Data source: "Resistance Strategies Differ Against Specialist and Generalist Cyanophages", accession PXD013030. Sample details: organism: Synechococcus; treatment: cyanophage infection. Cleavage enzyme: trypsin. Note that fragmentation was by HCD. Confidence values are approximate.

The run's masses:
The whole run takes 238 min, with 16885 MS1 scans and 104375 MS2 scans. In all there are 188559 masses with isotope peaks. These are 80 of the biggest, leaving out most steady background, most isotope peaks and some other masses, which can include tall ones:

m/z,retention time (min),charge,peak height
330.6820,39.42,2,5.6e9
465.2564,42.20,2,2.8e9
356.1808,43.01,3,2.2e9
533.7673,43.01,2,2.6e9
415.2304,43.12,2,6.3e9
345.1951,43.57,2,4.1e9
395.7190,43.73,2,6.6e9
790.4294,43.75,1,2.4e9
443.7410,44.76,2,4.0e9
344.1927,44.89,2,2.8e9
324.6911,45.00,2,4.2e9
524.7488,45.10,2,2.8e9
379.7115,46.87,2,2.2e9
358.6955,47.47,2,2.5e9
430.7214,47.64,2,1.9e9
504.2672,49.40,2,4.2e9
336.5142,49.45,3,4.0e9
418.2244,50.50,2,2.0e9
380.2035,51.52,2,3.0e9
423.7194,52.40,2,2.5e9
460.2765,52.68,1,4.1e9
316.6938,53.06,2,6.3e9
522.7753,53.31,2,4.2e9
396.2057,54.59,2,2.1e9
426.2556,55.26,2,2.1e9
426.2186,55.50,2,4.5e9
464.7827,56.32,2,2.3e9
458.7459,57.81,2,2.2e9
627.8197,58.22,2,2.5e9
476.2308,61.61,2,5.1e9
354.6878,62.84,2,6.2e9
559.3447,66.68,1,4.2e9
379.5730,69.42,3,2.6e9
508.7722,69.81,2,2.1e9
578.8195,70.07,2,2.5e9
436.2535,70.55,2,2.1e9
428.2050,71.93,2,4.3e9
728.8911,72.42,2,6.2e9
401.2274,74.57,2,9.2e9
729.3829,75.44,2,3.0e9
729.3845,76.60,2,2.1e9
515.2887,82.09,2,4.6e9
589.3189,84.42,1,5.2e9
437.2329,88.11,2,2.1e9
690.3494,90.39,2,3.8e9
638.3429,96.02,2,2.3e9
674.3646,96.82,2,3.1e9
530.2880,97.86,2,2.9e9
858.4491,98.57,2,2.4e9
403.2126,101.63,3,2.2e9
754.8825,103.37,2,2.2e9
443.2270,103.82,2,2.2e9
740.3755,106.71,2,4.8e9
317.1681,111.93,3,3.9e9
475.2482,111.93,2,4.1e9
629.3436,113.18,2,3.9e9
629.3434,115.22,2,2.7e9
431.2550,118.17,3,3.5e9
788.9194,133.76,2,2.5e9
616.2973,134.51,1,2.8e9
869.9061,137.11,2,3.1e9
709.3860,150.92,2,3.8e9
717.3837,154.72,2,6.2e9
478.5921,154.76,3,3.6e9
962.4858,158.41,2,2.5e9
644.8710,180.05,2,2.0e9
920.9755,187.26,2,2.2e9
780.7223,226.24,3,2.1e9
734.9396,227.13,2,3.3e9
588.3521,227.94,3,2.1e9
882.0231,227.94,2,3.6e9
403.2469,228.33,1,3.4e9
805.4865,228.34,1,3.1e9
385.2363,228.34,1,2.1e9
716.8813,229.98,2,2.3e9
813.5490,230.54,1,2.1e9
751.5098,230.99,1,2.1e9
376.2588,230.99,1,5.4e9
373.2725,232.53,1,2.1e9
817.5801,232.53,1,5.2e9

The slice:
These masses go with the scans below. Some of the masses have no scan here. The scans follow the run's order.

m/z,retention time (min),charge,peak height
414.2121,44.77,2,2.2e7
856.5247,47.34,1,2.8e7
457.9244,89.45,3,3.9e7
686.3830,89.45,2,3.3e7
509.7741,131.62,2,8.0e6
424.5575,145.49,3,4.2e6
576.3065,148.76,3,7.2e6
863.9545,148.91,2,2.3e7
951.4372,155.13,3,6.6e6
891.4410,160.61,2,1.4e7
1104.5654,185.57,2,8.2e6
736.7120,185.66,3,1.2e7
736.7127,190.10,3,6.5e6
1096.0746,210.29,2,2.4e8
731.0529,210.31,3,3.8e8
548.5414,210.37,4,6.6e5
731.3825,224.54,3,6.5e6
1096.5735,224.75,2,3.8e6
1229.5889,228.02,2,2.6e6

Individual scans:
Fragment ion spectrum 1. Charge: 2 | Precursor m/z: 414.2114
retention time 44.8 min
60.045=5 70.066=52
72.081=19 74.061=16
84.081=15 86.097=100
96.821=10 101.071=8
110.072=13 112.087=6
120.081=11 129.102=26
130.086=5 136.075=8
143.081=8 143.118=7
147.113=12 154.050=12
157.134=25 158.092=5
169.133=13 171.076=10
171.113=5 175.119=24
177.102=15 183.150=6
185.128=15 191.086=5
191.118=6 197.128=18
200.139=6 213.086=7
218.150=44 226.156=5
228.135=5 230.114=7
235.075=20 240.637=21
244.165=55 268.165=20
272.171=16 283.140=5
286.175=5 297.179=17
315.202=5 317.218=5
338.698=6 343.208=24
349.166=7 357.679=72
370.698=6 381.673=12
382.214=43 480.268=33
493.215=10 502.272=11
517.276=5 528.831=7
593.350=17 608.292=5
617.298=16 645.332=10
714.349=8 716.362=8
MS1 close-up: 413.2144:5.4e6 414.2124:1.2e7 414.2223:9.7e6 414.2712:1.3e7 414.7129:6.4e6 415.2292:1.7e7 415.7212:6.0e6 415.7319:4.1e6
Explained peaks: y1 +R at 175.119, y2 +P at 272.171, y3 +A at 343.208, y4 +H at 480.268, y4++ at 240.637, y5 +L at 593.350, y5++ at 297.179, y6++ +M[Oxidation] at 370.698, b2 +SM[Oxidation] at 235.075, y1-NH3 at 158.092, y6-CH4SO++ at 338.698, b2-CH4SO at 171.076, a1 at 60.045, parent-CH4SO++ at 382.214, imm P at 70.066, imm L/I at 86.097, imm H at 110.072, imm R-NH3 at 112.087
Sequences that fit:
1. SM[Oxidation]LHAPR | 0.99

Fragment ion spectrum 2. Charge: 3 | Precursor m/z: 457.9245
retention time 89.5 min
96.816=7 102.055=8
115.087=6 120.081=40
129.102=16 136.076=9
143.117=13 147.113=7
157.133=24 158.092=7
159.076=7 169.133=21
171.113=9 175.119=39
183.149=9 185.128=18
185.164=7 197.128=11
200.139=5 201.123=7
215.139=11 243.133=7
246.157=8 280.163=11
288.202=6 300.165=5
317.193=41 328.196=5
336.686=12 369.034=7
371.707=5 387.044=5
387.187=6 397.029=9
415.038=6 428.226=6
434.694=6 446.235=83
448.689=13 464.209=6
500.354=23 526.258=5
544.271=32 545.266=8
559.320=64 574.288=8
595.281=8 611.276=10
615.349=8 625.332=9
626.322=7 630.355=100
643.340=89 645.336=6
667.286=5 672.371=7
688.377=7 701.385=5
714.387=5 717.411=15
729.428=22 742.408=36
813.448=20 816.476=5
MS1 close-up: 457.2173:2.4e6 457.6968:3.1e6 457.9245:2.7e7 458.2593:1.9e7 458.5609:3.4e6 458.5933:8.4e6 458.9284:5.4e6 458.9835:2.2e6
Explained peaks: y1 +R at 175.119, y2 +A at 246.157, y3 +A at 317.193, y4 +E at 446.235, y5 +L at 559.320, y5++ at 280.163, y6 +A at 630.355, y7 +V at 729.428, b3 +KQA at 328.196, b5 +SE at 544.271, b6 +V at 643.340, b7 +V at 742.408, b7++ at 371.707, b8 +A at 813.448, y1-NH3 at 158.092, y3-NH3 at 300.165, y4-H2O at 428.226, b2-H2O++ at 120.081, b5-H2O at 526.258, b6-H2O at 625.332, a6 at 615.349, internal VA-CO at 143.117, internal AL-CO at 157.133, internal AS at 159.076, internal VA at 171.113, internal AL at 185.128, internal LE-CO at 215.139, internal LE at 243.133, internal ASEV at 387.187, imm E at 102.055
Sequences that fit:
1. KQASEVVALEAAR | 0.99

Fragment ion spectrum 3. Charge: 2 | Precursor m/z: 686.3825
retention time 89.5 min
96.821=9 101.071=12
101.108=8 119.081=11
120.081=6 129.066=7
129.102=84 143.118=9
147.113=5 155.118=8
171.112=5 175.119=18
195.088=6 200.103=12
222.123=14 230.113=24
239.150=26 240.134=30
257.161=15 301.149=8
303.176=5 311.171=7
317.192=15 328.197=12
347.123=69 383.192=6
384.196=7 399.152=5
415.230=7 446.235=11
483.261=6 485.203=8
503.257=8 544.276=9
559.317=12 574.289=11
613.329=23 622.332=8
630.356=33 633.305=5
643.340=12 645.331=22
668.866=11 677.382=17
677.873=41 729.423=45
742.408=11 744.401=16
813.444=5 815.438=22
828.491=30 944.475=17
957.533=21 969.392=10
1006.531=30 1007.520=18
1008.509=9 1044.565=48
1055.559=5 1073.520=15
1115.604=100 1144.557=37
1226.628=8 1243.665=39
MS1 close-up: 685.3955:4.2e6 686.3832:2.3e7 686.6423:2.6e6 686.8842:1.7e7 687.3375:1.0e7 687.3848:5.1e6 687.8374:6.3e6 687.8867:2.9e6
Same neutral mass as scan 2, in a different charge state and at about the same time. Recurring here: scan 2's b7, b8, y1, y3, y4, y5, y6 and y7.
Explained peaks: y1 +R at 175.119, y3 +AA at 317.192, y4 +E at 446.235, y5 +L at 559.317, y6 +A at 630.356, y7 +V at 729.423, y8 +V at 828.491, y9 +E at 957.533, y10 +S at 1044.565, y11 +A at 1115.604, y12 +Q at 1243.665, y12++ at 622.332, b2 +KQ at 257.161, b3 +A at 328.197, b4 +S at 415.230, b5 +E at 544.276, b6 +V at 643.340, b7 +V at 742.408, b8 +A at 813.444, y6-NH3 at 613.329, y12-NH3 at 1226.628, b2-H2O at 239.150, b2-NH3 at 240.134, b3-NH3 at 311.171, a1 at 101.108, parent-H2O++ at 677.382, parent-NH3++ at 677.873, internal VA-CO at 143.118, internal VA at 171.112, internal QA at 200.103, imm Q at 101.071
Sequences that fit:
1. KQASEVVALEAAR | 0.99

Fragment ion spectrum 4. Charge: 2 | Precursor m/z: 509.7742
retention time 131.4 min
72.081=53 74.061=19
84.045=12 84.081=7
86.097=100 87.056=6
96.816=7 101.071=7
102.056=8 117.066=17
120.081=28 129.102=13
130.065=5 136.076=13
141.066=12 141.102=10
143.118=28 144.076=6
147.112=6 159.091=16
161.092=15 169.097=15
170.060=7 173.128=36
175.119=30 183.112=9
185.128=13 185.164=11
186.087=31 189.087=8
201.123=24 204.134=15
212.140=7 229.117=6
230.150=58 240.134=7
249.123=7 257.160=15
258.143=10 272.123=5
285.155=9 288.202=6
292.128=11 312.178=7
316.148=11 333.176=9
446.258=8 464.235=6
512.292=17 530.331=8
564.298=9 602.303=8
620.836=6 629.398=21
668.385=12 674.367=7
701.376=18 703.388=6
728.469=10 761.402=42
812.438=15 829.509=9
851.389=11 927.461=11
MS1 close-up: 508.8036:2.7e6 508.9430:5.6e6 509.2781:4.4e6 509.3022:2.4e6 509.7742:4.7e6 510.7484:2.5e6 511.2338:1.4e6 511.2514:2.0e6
Explained peaks: no assignments
Sequences that fit: no reliable match
Part of the spectrum fits: GGAVLSLDGSGVSLHR, charge 3, m/z 508.94; its peaks: y1 at 175.119, b3 at 186.087, b4 at 285.155, y2 at 312.178, y4 at 512.292, y6 at 668.385, y8 at 812.438, y9 at 927.461

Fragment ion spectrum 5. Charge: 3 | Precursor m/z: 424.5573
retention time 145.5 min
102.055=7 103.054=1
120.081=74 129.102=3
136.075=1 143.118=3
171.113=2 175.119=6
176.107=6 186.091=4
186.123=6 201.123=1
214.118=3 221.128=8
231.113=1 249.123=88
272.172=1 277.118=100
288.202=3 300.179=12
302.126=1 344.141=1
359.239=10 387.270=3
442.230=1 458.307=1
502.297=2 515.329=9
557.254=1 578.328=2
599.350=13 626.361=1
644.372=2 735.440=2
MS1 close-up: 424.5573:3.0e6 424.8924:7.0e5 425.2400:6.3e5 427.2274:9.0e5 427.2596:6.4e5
Explained peaks: y1 +R at 175.119, y2 +L at 288.202, y3 +A at 359.239, y4 +V at 458.307, y5 +G at 515.329, y6 +E at 644.372, b2 +NV at 214.118, b4 +LD at 442.230, b5 +D at 557.254, y6-H2O at 626.361, a2 at 186.123, imm E at 102.055
Sequences that fit:
1. NVLDDAEGVALR | 0.90

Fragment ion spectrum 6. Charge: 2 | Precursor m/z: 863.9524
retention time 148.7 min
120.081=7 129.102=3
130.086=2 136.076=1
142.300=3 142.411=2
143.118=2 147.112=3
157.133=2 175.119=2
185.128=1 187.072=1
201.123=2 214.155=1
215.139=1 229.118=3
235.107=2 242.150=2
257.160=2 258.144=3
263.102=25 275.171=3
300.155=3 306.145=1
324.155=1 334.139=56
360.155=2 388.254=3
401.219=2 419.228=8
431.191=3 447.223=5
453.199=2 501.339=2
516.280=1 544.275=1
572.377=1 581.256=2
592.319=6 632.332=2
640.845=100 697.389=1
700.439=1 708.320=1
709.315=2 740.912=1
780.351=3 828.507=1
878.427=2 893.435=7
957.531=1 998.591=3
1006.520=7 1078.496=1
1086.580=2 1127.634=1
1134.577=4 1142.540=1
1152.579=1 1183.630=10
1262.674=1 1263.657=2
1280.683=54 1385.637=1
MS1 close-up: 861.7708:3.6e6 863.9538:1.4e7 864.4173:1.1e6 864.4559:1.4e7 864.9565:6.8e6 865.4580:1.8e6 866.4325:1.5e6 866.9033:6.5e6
Explained peaks: y1 +K at 147.112, y2 +Q at 275.171, y3 +L at 388.254, y4 +L at 501.339, y5 +A at 572.377, y6 +Q at 700.439, y8 +EQ at 957.531, y9 +E at 1086.580, y10 +P at 1183.630, y10++ at 592.319, y11 +P at 1280.683, y11++ at 640.845, y12++ +L at 697.389, b2 +FD at 263.102, b3 +A at 334.139, b4 +L at 447.223, b5 +P at 544.275, y1-H2O at 129.102, y1-NH3 at 130.086, y2-H2O at 257.160, y2-NH3 at 258.144, y11-H2O at 1262.674, y11-NH3 at 1263.657, y11-NH3++ at 632.332, a2 at 235.107, a3 at 306.145, a4 at 419.228, a5 at 516.280, internal AL-CO at 157.133, internal AL at 185.128, internal DA at 187.072, internal LQ-CO at 214.155, internal LQ at 242.150, internal DAL at 300.155, internal PPE at 324.155, internal PPEE at 453.199, internal PPEEQ at 581.256, internal PPEEQQ at 709.315, imm F at 120.081
Sequences that fit:
1. FDALPPEEQQALLQK | 0.99

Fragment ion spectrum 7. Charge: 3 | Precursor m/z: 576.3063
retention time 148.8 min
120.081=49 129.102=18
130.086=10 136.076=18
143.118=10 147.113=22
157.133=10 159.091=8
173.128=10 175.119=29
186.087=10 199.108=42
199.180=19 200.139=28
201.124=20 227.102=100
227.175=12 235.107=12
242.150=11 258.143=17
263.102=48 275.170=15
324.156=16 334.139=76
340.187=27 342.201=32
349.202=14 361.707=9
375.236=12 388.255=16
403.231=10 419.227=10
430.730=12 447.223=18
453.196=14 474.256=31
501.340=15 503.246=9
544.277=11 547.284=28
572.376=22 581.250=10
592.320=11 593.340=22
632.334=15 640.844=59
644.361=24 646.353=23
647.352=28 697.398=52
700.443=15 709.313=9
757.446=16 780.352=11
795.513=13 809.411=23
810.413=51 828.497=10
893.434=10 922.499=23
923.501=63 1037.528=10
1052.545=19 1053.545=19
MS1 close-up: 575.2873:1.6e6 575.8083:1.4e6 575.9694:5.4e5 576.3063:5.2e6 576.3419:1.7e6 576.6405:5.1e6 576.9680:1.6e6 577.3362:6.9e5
The same neutral mass as scan 6, in a different charge state and at about the same time. The peaks in common include that scan's b5, y1, y2, y3, y4, y5, y10++ and y11++.
Explained peaks: y1 +K at 147.113, y2 +Q at 275.170, y3 +L at 388.255, y4 +L at 501.340, y5 +A at 572.376, y7 +QQ at 828.497, y10++ +PEE at 592.320, y11++ +P at 640.844, b2 +FD at 263.102, b3 +A at 334.139, b4 +L at 447.223, b5 +P at 544.277, y1-H2O at 129.102, y1-NH3 at 130.086, y2-NH3 at 258.143, y11-NH3++ at 632.334, a2 at 235.107, a4 at 419.227, internal PPE at 324.156, internal PPEE at 453.196, internal PPEEQQ at 709.313, imm F at 120.081
Sequences that fit:
1. FDALPPEEQQALLQK | 0.99

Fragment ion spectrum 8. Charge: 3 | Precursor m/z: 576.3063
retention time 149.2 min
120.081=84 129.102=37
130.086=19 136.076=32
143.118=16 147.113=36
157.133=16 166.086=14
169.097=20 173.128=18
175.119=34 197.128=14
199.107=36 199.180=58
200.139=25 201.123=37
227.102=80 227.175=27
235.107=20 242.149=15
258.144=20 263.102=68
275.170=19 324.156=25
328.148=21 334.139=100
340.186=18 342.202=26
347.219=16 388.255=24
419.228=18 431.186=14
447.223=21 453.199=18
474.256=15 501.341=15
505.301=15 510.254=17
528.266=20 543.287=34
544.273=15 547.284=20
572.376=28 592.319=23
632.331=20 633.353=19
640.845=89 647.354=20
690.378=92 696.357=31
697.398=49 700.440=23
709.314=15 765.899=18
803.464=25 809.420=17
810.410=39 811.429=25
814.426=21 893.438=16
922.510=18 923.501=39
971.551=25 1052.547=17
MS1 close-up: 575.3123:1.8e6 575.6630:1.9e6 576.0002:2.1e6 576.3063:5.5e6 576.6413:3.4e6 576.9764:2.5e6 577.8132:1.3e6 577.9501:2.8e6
The same precursor as scan 7 and at about the same time. Recurring here: scan 7's b5, y1, y2, y3, y4, y5, y10++ and y11++.
Explained peaks: y1 +K at 147.113, y2 +Q at 275.170, y3 +L at 388.255, y4 +L at 501.341, y5 +A at 572.376, y6 +Q at 700.440, y10++ at 592.319, y11++ +P at 640.845, b2 +FD at 263.102, b3 +A at 334.139, b4 +L at 447.223, b5 +P at 544.273, y1-H2O at 129.102, y1-NH3 at 130.086, y2-NH3 at 258.144, y11-NH3++ at 632.331, a2 at 235.107, a4 at 419.228, internal PPE at 324.156, internal PPEE at 453.199, internal PPEEQQ at 709.314, imm F at 120.081
Sequences that fit:
1. FDALPPEEQQALLQK | 0.99

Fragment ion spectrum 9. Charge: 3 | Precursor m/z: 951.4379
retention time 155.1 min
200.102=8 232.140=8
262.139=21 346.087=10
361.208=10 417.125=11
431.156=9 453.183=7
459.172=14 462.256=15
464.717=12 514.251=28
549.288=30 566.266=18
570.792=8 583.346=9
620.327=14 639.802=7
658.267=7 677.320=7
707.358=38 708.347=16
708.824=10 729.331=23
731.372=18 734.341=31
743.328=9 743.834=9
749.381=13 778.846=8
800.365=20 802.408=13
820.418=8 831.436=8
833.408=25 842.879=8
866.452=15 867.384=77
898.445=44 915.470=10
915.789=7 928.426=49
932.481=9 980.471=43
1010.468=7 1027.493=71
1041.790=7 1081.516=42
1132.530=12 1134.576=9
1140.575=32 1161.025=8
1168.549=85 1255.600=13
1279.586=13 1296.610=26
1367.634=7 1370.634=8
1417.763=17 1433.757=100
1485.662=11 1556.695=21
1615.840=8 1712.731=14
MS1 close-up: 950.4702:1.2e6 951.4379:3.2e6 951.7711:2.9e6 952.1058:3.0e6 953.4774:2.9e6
Explained peaks: y2 +DK at 262.139, y3 +V at 361.208, y4 +T at 462.256, y5 +S at 549.288, y6 +A at 620.327, y7 +S at 707.358, y8 +C[Carbamidomethyl] at 867.384, y9 +L at 980.471, y10 +T at 1081.516, y11 +S at 1168.549, y12 +Q at 1296.610, y13 +A at 1367.634, y16 +DDD at 1712.731, b4 at 453.183, b5 +I at 566.266, b6 +Y at 729.331, b7 +A at 800.365, b8 +Q at 928.426, b8++ at 464.717, b9 +V at 1027.493, b9++ at 514.251, b10 +I at 1140.575, b10++ at 570.792, b11 +D at 1255.600, b12 +D at 1370.634, b13 +D at 1485.662, b13++ at 743.328, b14 +A at 1556.695, b14++ at 778.846, b15++ +Q at 842.879, y12-NH3 at 1279.586, y12-H2O++ at 639.802, b9-NH3 at 1010.468, internal AQ at 200.102, internal DDD at 346.087, internal DDDA at 417.125, internal IDDD at 459.172, b13++ 13C at 743.834
Sequences that fit:
1. SNNHIYAQVIDDDAQSTLC[Carbamidomethyl]SASTVDK | 0.99

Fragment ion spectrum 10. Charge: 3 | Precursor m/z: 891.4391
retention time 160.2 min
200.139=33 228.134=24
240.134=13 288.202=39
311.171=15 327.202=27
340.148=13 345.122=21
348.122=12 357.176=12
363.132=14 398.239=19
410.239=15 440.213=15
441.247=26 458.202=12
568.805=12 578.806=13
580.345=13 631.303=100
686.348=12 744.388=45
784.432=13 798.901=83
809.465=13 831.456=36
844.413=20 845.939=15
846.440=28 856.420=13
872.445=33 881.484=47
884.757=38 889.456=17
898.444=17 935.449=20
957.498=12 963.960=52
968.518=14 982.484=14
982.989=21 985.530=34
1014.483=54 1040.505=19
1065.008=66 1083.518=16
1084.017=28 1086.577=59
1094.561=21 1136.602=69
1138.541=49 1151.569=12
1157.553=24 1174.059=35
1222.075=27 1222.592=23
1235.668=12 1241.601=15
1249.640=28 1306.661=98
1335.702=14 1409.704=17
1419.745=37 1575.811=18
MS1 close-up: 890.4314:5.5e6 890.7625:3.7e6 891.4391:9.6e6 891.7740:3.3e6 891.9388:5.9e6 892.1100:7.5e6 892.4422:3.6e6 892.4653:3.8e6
Explained peaks: y2 +IR at 288.202, y6 at 686.348, y8 +GT at 844.413, y9 +L at 957.498, y10 +H at 1094.561, y16++ at 845.939, y17++ +S at 889.456, y19++ +GE at 982.484, y21++ +SD at 1083.518, b2 +QV at 228.134, b3 +E at 357.176, y15-H2O at 1575.811, b3-NH3 at 340.148, a2 at 200.139, parent-NH3+++ at 884.757, y16++ 13C at 846.440, y19++ 13C at 982.989, y21++ 13C at 1084.017
Sequences that fit:
1. QVEFSDGESPEVTGLHLGTPEGDIR picked at isotope +3 | 0.90

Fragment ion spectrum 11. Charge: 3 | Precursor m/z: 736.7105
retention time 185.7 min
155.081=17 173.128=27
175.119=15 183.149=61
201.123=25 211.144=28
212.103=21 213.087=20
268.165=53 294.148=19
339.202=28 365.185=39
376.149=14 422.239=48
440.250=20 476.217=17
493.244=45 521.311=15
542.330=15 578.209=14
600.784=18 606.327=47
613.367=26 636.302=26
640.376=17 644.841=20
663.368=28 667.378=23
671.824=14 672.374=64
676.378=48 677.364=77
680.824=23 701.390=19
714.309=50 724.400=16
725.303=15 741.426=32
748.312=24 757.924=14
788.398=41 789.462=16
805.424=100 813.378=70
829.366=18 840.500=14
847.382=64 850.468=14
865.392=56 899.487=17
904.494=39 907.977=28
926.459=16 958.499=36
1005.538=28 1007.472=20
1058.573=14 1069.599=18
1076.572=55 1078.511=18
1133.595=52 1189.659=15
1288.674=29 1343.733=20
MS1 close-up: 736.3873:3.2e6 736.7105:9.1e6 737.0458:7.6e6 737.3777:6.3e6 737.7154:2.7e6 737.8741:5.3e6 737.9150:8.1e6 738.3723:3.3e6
Explained peaks: y2 +M[Oxidation]K at 294.148, y3 +A at 365.185, y4 +Q at 493.244, y5 +I at 606.327, y6 +A at 677.364, y7 +Q at 805.424, y8 +V at 904.494, y9 +T at 1005.538, y10 +A at 1076.572, y11 +G at 1133.595, y13 +PI at 1343.733, y13++ at 672.374, y17++ at 850.468, b8 at 865.392, y4-NH3 at 476.217, y5-CH4SO at 542.330, y6-CH4SO at 613.367, y7-CH4SO at 741.426, y7-NH3 at 788.398, y10-H2O at 1058.573, y11-CH4SO at 1069.599, y13-CH4SO++ at 640.376, y13-H2O++ at 663.368, b2-H2O at 213.087, b3-H2O at 376.149, b5-H2O at 578.209, b7-H2O at 748.312, b8-H2O at 847.382, internal SL-CO at 173.128, internal PI-CO at 183.149, internal SL at 201.123, internal PI at 211.144, internal PIG at 268.165, internal PIGA at 339.202, internal PIGAT at 440.250
Sequences that fit:
1. ETYN[Deamidated]SLGVPIGATVQAIQAM[Oxidation]K | 0.95

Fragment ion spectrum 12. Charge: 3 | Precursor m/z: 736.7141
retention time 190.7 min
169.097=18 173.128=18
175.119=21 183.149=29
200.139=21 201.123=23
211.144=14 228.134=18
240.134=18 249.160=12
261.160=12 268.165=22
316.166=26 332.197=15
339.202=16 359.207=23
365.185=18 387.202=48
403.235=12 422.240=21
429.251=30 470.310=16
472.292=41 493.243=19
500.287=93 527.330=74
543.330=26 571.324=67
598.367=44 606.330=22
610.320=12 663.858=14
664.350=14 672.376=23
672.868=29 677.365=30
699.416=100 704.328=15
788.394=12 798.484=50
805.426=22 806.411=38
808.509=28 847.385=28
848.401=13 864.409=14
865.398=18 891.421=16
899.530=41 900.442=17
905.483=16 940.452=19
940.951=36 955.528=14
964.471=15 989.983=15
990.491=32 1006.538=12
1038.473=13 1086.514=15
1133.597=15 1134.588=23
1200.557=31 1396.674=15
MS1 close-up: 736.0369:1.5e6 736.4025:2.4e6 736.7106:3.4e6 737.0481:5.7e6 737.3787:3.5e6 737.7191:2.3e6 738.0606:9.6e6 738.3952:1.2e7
Same precursor as scan 11, but 5 min later. A modification may sit on another residue here, which would move the fragments between the two sites. Shared peaks include scan 11's y3, y4, y5 and y6.
Explained peaks: y3 +AM[Oxidation]K at 365.185, y4 +Q at 493.243, y5 +I at 606.330, y6 +A at 677.365, y7 +Q[Deamidated] at 806.411, y8 +V at 905.483, y9 +T at 1006.538, y11 +GA at 1134.588, y13++ +PI at 672.868, b8 at 864.409, y4-CH4SO at 429.251, y13-H2O++ at 663.858, y13-NH3++ at 664.350, b8-NH3 at 847.385
Sequences that fit:
1. ETYNSLGVPIGATVQ[Deamidated]AIQAM[Oxidation]K | 0.90

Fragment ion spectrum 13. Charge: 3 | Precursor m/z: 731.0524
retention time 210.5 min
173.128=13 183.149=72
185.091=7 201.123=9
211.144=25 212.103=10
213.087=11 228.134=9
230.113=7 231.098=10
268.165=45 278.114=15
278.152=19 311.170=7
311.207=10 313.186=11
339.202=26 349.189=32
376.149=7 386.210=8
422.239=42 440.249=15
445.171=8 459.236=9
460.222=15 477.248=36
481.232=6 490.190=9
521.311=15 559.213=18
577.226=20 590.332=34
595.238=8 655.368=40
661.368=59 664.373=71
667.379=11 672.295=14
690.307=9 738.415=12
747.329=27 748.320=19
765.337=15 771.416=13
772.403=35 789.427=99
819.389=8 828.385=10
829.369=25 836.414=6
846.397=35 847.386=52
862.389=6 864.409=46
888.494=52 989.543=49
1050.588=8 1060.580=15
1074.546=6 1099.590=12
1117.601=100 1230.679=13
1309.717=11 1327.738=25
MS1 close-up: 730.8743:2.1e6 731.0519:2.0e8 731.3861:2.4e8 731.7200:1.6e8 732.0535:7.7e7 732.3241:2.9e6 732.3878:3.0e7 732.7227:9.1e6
Against scan 12, the neutral mass is about 16.99 Da lighter. Recurring here: that scan's b8. Shifted by that mass, divided by the ion's charge: that scan's y7 to 789.427, y8 to 888.494, y9 to 989.543, y11 to 1117.601, y13++ to 664.373.
Explained peaks: y2 +MK at 278.152, y3 +A at 349.189, y4 +Q at 477.248, y5 +I at 590.332, y6 +A at 661.368, y7 +Q at 789.427, y8 +V at 888.494, y9 +T at 989.543, y10 +A at 1060.580, y11 +G at 1117.601, y12 +I at 1230.679, y13 +P at 1327.738, y13++ at 664.373, b2 +ET at 231.098, b5 +YNS at 595.238, b7 +LG at 765.337, b8 +V at 864.409, b10 +PI at 1074.546, y4-H2O at 459.236, y4-NH3 at 460.222, y7-NH3 at 772.403, y11-H2O at 1099.590, y13-H2O at 1309.717, y13-H2O++ at 655.368, b2-H2O at 213.087, b3-H2O at 376.149, b4-H2O at 490.190, b5-H2O at 577.226, b6-H2O at 690.307, b7-H2O at 747.329, b7-NH3 at 748.320, b8-H2O at 846.397, b8-NH3 at 847.386, a8 at 836.414, internal SL-CO at 173.128, internal PI-CO at 183.149, internal SL at 201.123, internal PI at 211.144, internal GAT-H2O at 212.103, internal VQ at 228.134, internal GAT at 230.113, internal PIG at 268.165, internal YN at 278.114, internal QAI at 313.186, internal PIGA at 339.202, internal PIGAT at 440.249
Sequences that fit:
1. ETYNSLGVPIGATVQAIQAMK | 0.99

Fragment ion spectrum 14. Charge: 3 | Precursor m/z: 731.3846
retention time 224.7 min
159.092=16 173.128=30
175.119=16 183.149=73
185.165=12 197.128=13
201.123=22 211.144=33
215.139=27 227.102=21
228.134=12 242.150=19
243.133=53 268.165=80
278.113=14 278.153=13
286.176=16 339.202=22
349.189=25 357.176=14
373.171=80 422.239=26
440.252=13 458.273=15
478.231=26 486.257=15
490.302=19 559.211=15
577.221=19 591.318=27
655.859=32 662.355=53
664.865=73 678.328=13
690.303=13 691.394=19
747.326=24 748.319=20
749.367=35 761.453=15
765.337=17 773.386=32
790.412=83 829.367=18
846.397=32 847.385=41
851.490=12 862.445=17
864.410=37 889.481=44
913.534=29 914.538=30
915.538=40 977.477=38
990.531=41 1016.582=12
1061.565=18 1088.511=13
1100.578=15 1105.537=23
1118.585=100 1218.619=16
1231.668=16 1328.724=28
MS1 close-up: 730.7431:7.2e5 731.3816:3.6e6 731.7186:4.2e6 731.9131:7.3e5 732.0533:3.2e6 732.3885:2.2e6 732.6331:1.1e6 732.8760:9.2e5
Relative to scan 13, this peptide measures about 1.00 Da heavier. The peaks in common include that scan's b7, b8, y2 and y3. Shifted by that mass: scan 13's y5 to 591.318, y6 to 662.355, y7 to 790.412, y8 to 889.481, y9 to 990.531.
Explained peaks: y2 +MK at 278.153, y3 +A at 349.189, y4 +Q[Deamidated] at 478.231, y5 +I at 591.318, y6 +A at 662.355, y7 +Q at 790.412, y8 +V at 889.481, y9 +T at 990.531, y10 +A at 1061.565, y11 +G at 1118.585, y12 +I at 1231.668, y13 +P at 1328.724, y13++ at 664.865, b7 at 765.337, b8 +V at 864.410, y7-NH3 at 773.386, y11-H2O at 1100.578, y13-H2O++ at 655.859, b5-H2O at 577.221, b6-H2O at 690.303, b7-H2O at 747.326, b7-NH3 at 748.319, b8-H2O at 846.397, b8-NH3 at 847.385, internal SL-CO at 173.128, internal PI-CO at 183.149, internal VP at 197.128, internal SL at 201.123, internal PI at 211.144, internal IQ[Deamidated]-CO at 215.139, internal VQ at 228.134, internal IGA at 242.150, internal IQ[Deamidated] at 243.133, internal PIG at 268.165, internal YN at 278.113, internal PIGA at 339.202, internal PIGAT at 440.252
Sequences that fit:
1. ETYNSLGVPIGATVQAIQ[Deamidated]AMK | 0.90

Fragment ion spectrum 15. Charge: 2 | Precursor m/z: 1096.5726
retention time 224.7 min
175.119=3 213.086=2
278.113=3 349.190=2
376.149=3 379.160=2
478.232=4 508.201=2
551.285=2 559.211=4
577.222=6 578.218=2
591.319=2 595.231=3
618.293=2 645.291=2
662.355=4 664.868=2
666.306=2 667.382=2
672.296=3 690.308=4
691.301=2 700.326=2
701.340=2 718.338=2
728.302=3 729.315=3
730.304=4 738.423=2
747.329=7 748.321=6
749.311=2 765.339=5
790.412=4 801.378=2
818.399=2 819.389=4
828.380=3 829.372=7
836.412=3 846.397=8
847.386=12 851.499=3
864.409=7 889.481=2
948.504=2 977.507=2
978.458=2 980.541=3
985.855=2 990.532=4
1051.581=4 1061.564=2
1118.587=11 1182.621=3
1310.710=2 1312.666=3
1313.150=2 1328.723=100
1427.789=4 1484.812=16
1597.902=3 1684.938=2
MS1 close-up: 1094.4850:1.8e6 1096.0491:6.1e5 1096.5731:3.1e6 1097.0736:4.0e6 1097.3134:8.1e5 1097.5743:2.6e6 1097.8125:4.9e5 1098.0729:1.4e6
The same neutral mass as scan 14, in a different charge state and at about the same time. The peaks in common include scan 14's y6, y7, y8, y9, y10, y11, y13 and y13++.
Explained peaks: y3 +AMK at 349.190, y4 +Q[Deamidated] at 478.232, y5 +I at 591.319, y6 +A at 662.355, y7 +Q at 790.412, y8 +V at 889.481, y9 +T at 990.532, y10 +A at 1061.564, y11 +G at 1118.587, y13 +PI at 1328.723, y13++ at 664.868, y14 +V at 1427.789, y15 +G at 1484.812, y16 +L at 1597.902, y17 +S at 1684.938, b4 at 508.201, b5 +S at 595.231, b7 +LG at 765.339, b8 +V at 864.409, y11-NH3++ at 551.285, y13-H2O at 1310.710, b2-H2O at 213.086, b3-H2O at 376.149, b5-H2O at 577.222, b6-H2O at 690.308, b6-NH3 at 691.301, b7-H2O at 747.329, b7-NH3 at 748.321, b8-H2O at 846.397, b8-NH3 at 847.386, a8 at 836.412, internal YN at 278.113, internal TYN at 379.160
Sequences that fit:
1. ETYNSLGVPIGATVQAIQ[Deamidated]AMK | 0.99

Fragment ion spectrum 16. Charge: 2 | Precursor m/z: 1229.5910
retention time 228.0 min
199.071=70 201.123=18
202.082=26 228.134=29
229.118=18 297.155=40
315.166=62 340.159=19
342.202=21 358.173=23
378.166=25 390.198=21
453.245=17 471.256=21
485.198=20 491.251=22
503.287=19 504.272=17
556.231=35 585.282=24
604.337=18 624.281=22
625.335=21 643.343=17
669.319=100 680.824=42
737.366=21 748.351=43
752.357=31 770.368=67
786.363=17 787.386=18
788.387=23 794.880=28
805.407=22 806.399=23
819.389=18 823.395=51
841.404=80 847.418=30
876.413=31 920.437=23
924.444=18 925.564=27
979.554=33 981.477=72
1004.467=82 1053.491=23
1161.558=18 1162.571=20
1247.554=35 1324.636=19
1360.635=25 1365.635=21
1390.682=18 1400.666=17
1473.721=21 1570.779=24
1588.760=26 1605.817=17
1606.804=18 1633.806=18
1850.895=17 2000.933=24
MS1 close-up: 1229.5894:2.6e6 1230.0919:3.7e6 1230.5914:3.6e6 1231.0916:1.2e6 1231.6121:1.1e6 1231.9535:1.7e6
Explained peaks: no assignments
Sequences that fit: no confident match

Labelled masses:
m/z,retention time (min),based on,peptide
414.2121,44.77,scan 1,SM[Oxidation]LHAPR
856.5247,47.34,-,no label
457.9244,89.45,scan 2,KQASEVVALEAAR
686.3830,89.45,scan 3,KQASEVVALEAAR
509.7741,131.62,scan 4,no label
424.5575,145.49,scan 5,NVLDDAEGVALR
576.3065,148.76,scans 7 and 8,FDALPPEEQQALLQK
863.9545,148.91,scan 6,FDALPPEEQQALLQK
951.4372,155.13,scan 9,SNNHIYAQVIDDDAQSTLC[Carbamidomethyl]SASTVDK
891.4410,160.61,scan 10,QVEFSDGESPEVTGLHLGTPEGDIR picked at isotope +3
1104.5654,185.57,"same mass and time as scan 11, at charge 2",ETYN[Deamidated]SLGVPIGATVQAIQAM[Oxidation]K
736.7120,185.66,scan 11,ETYN[Deamidated]SLGVPIGATVQAIQAM[Oxidation]K
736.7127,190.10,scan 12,ETYNSLGVPIGATVQ[Deamidated]AIQAM[Oxidation]K
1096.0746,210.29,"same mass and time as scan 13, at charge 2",ETYNSLGVPIGATVQAIQAMK
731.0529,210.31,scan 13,ETYNSLGVPIGATVQAIQAMK
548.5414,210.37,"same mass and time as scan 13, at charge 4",ETYNSLGVPIGATVQAIQAMK
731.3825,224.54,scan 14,ETYNSLGVPIGATVQAIQ[Deamidated]AMK
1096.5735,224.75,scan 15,ETYNSLGVPIGATVQAIQ[Deamidated]AMK
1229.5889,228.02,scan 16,no label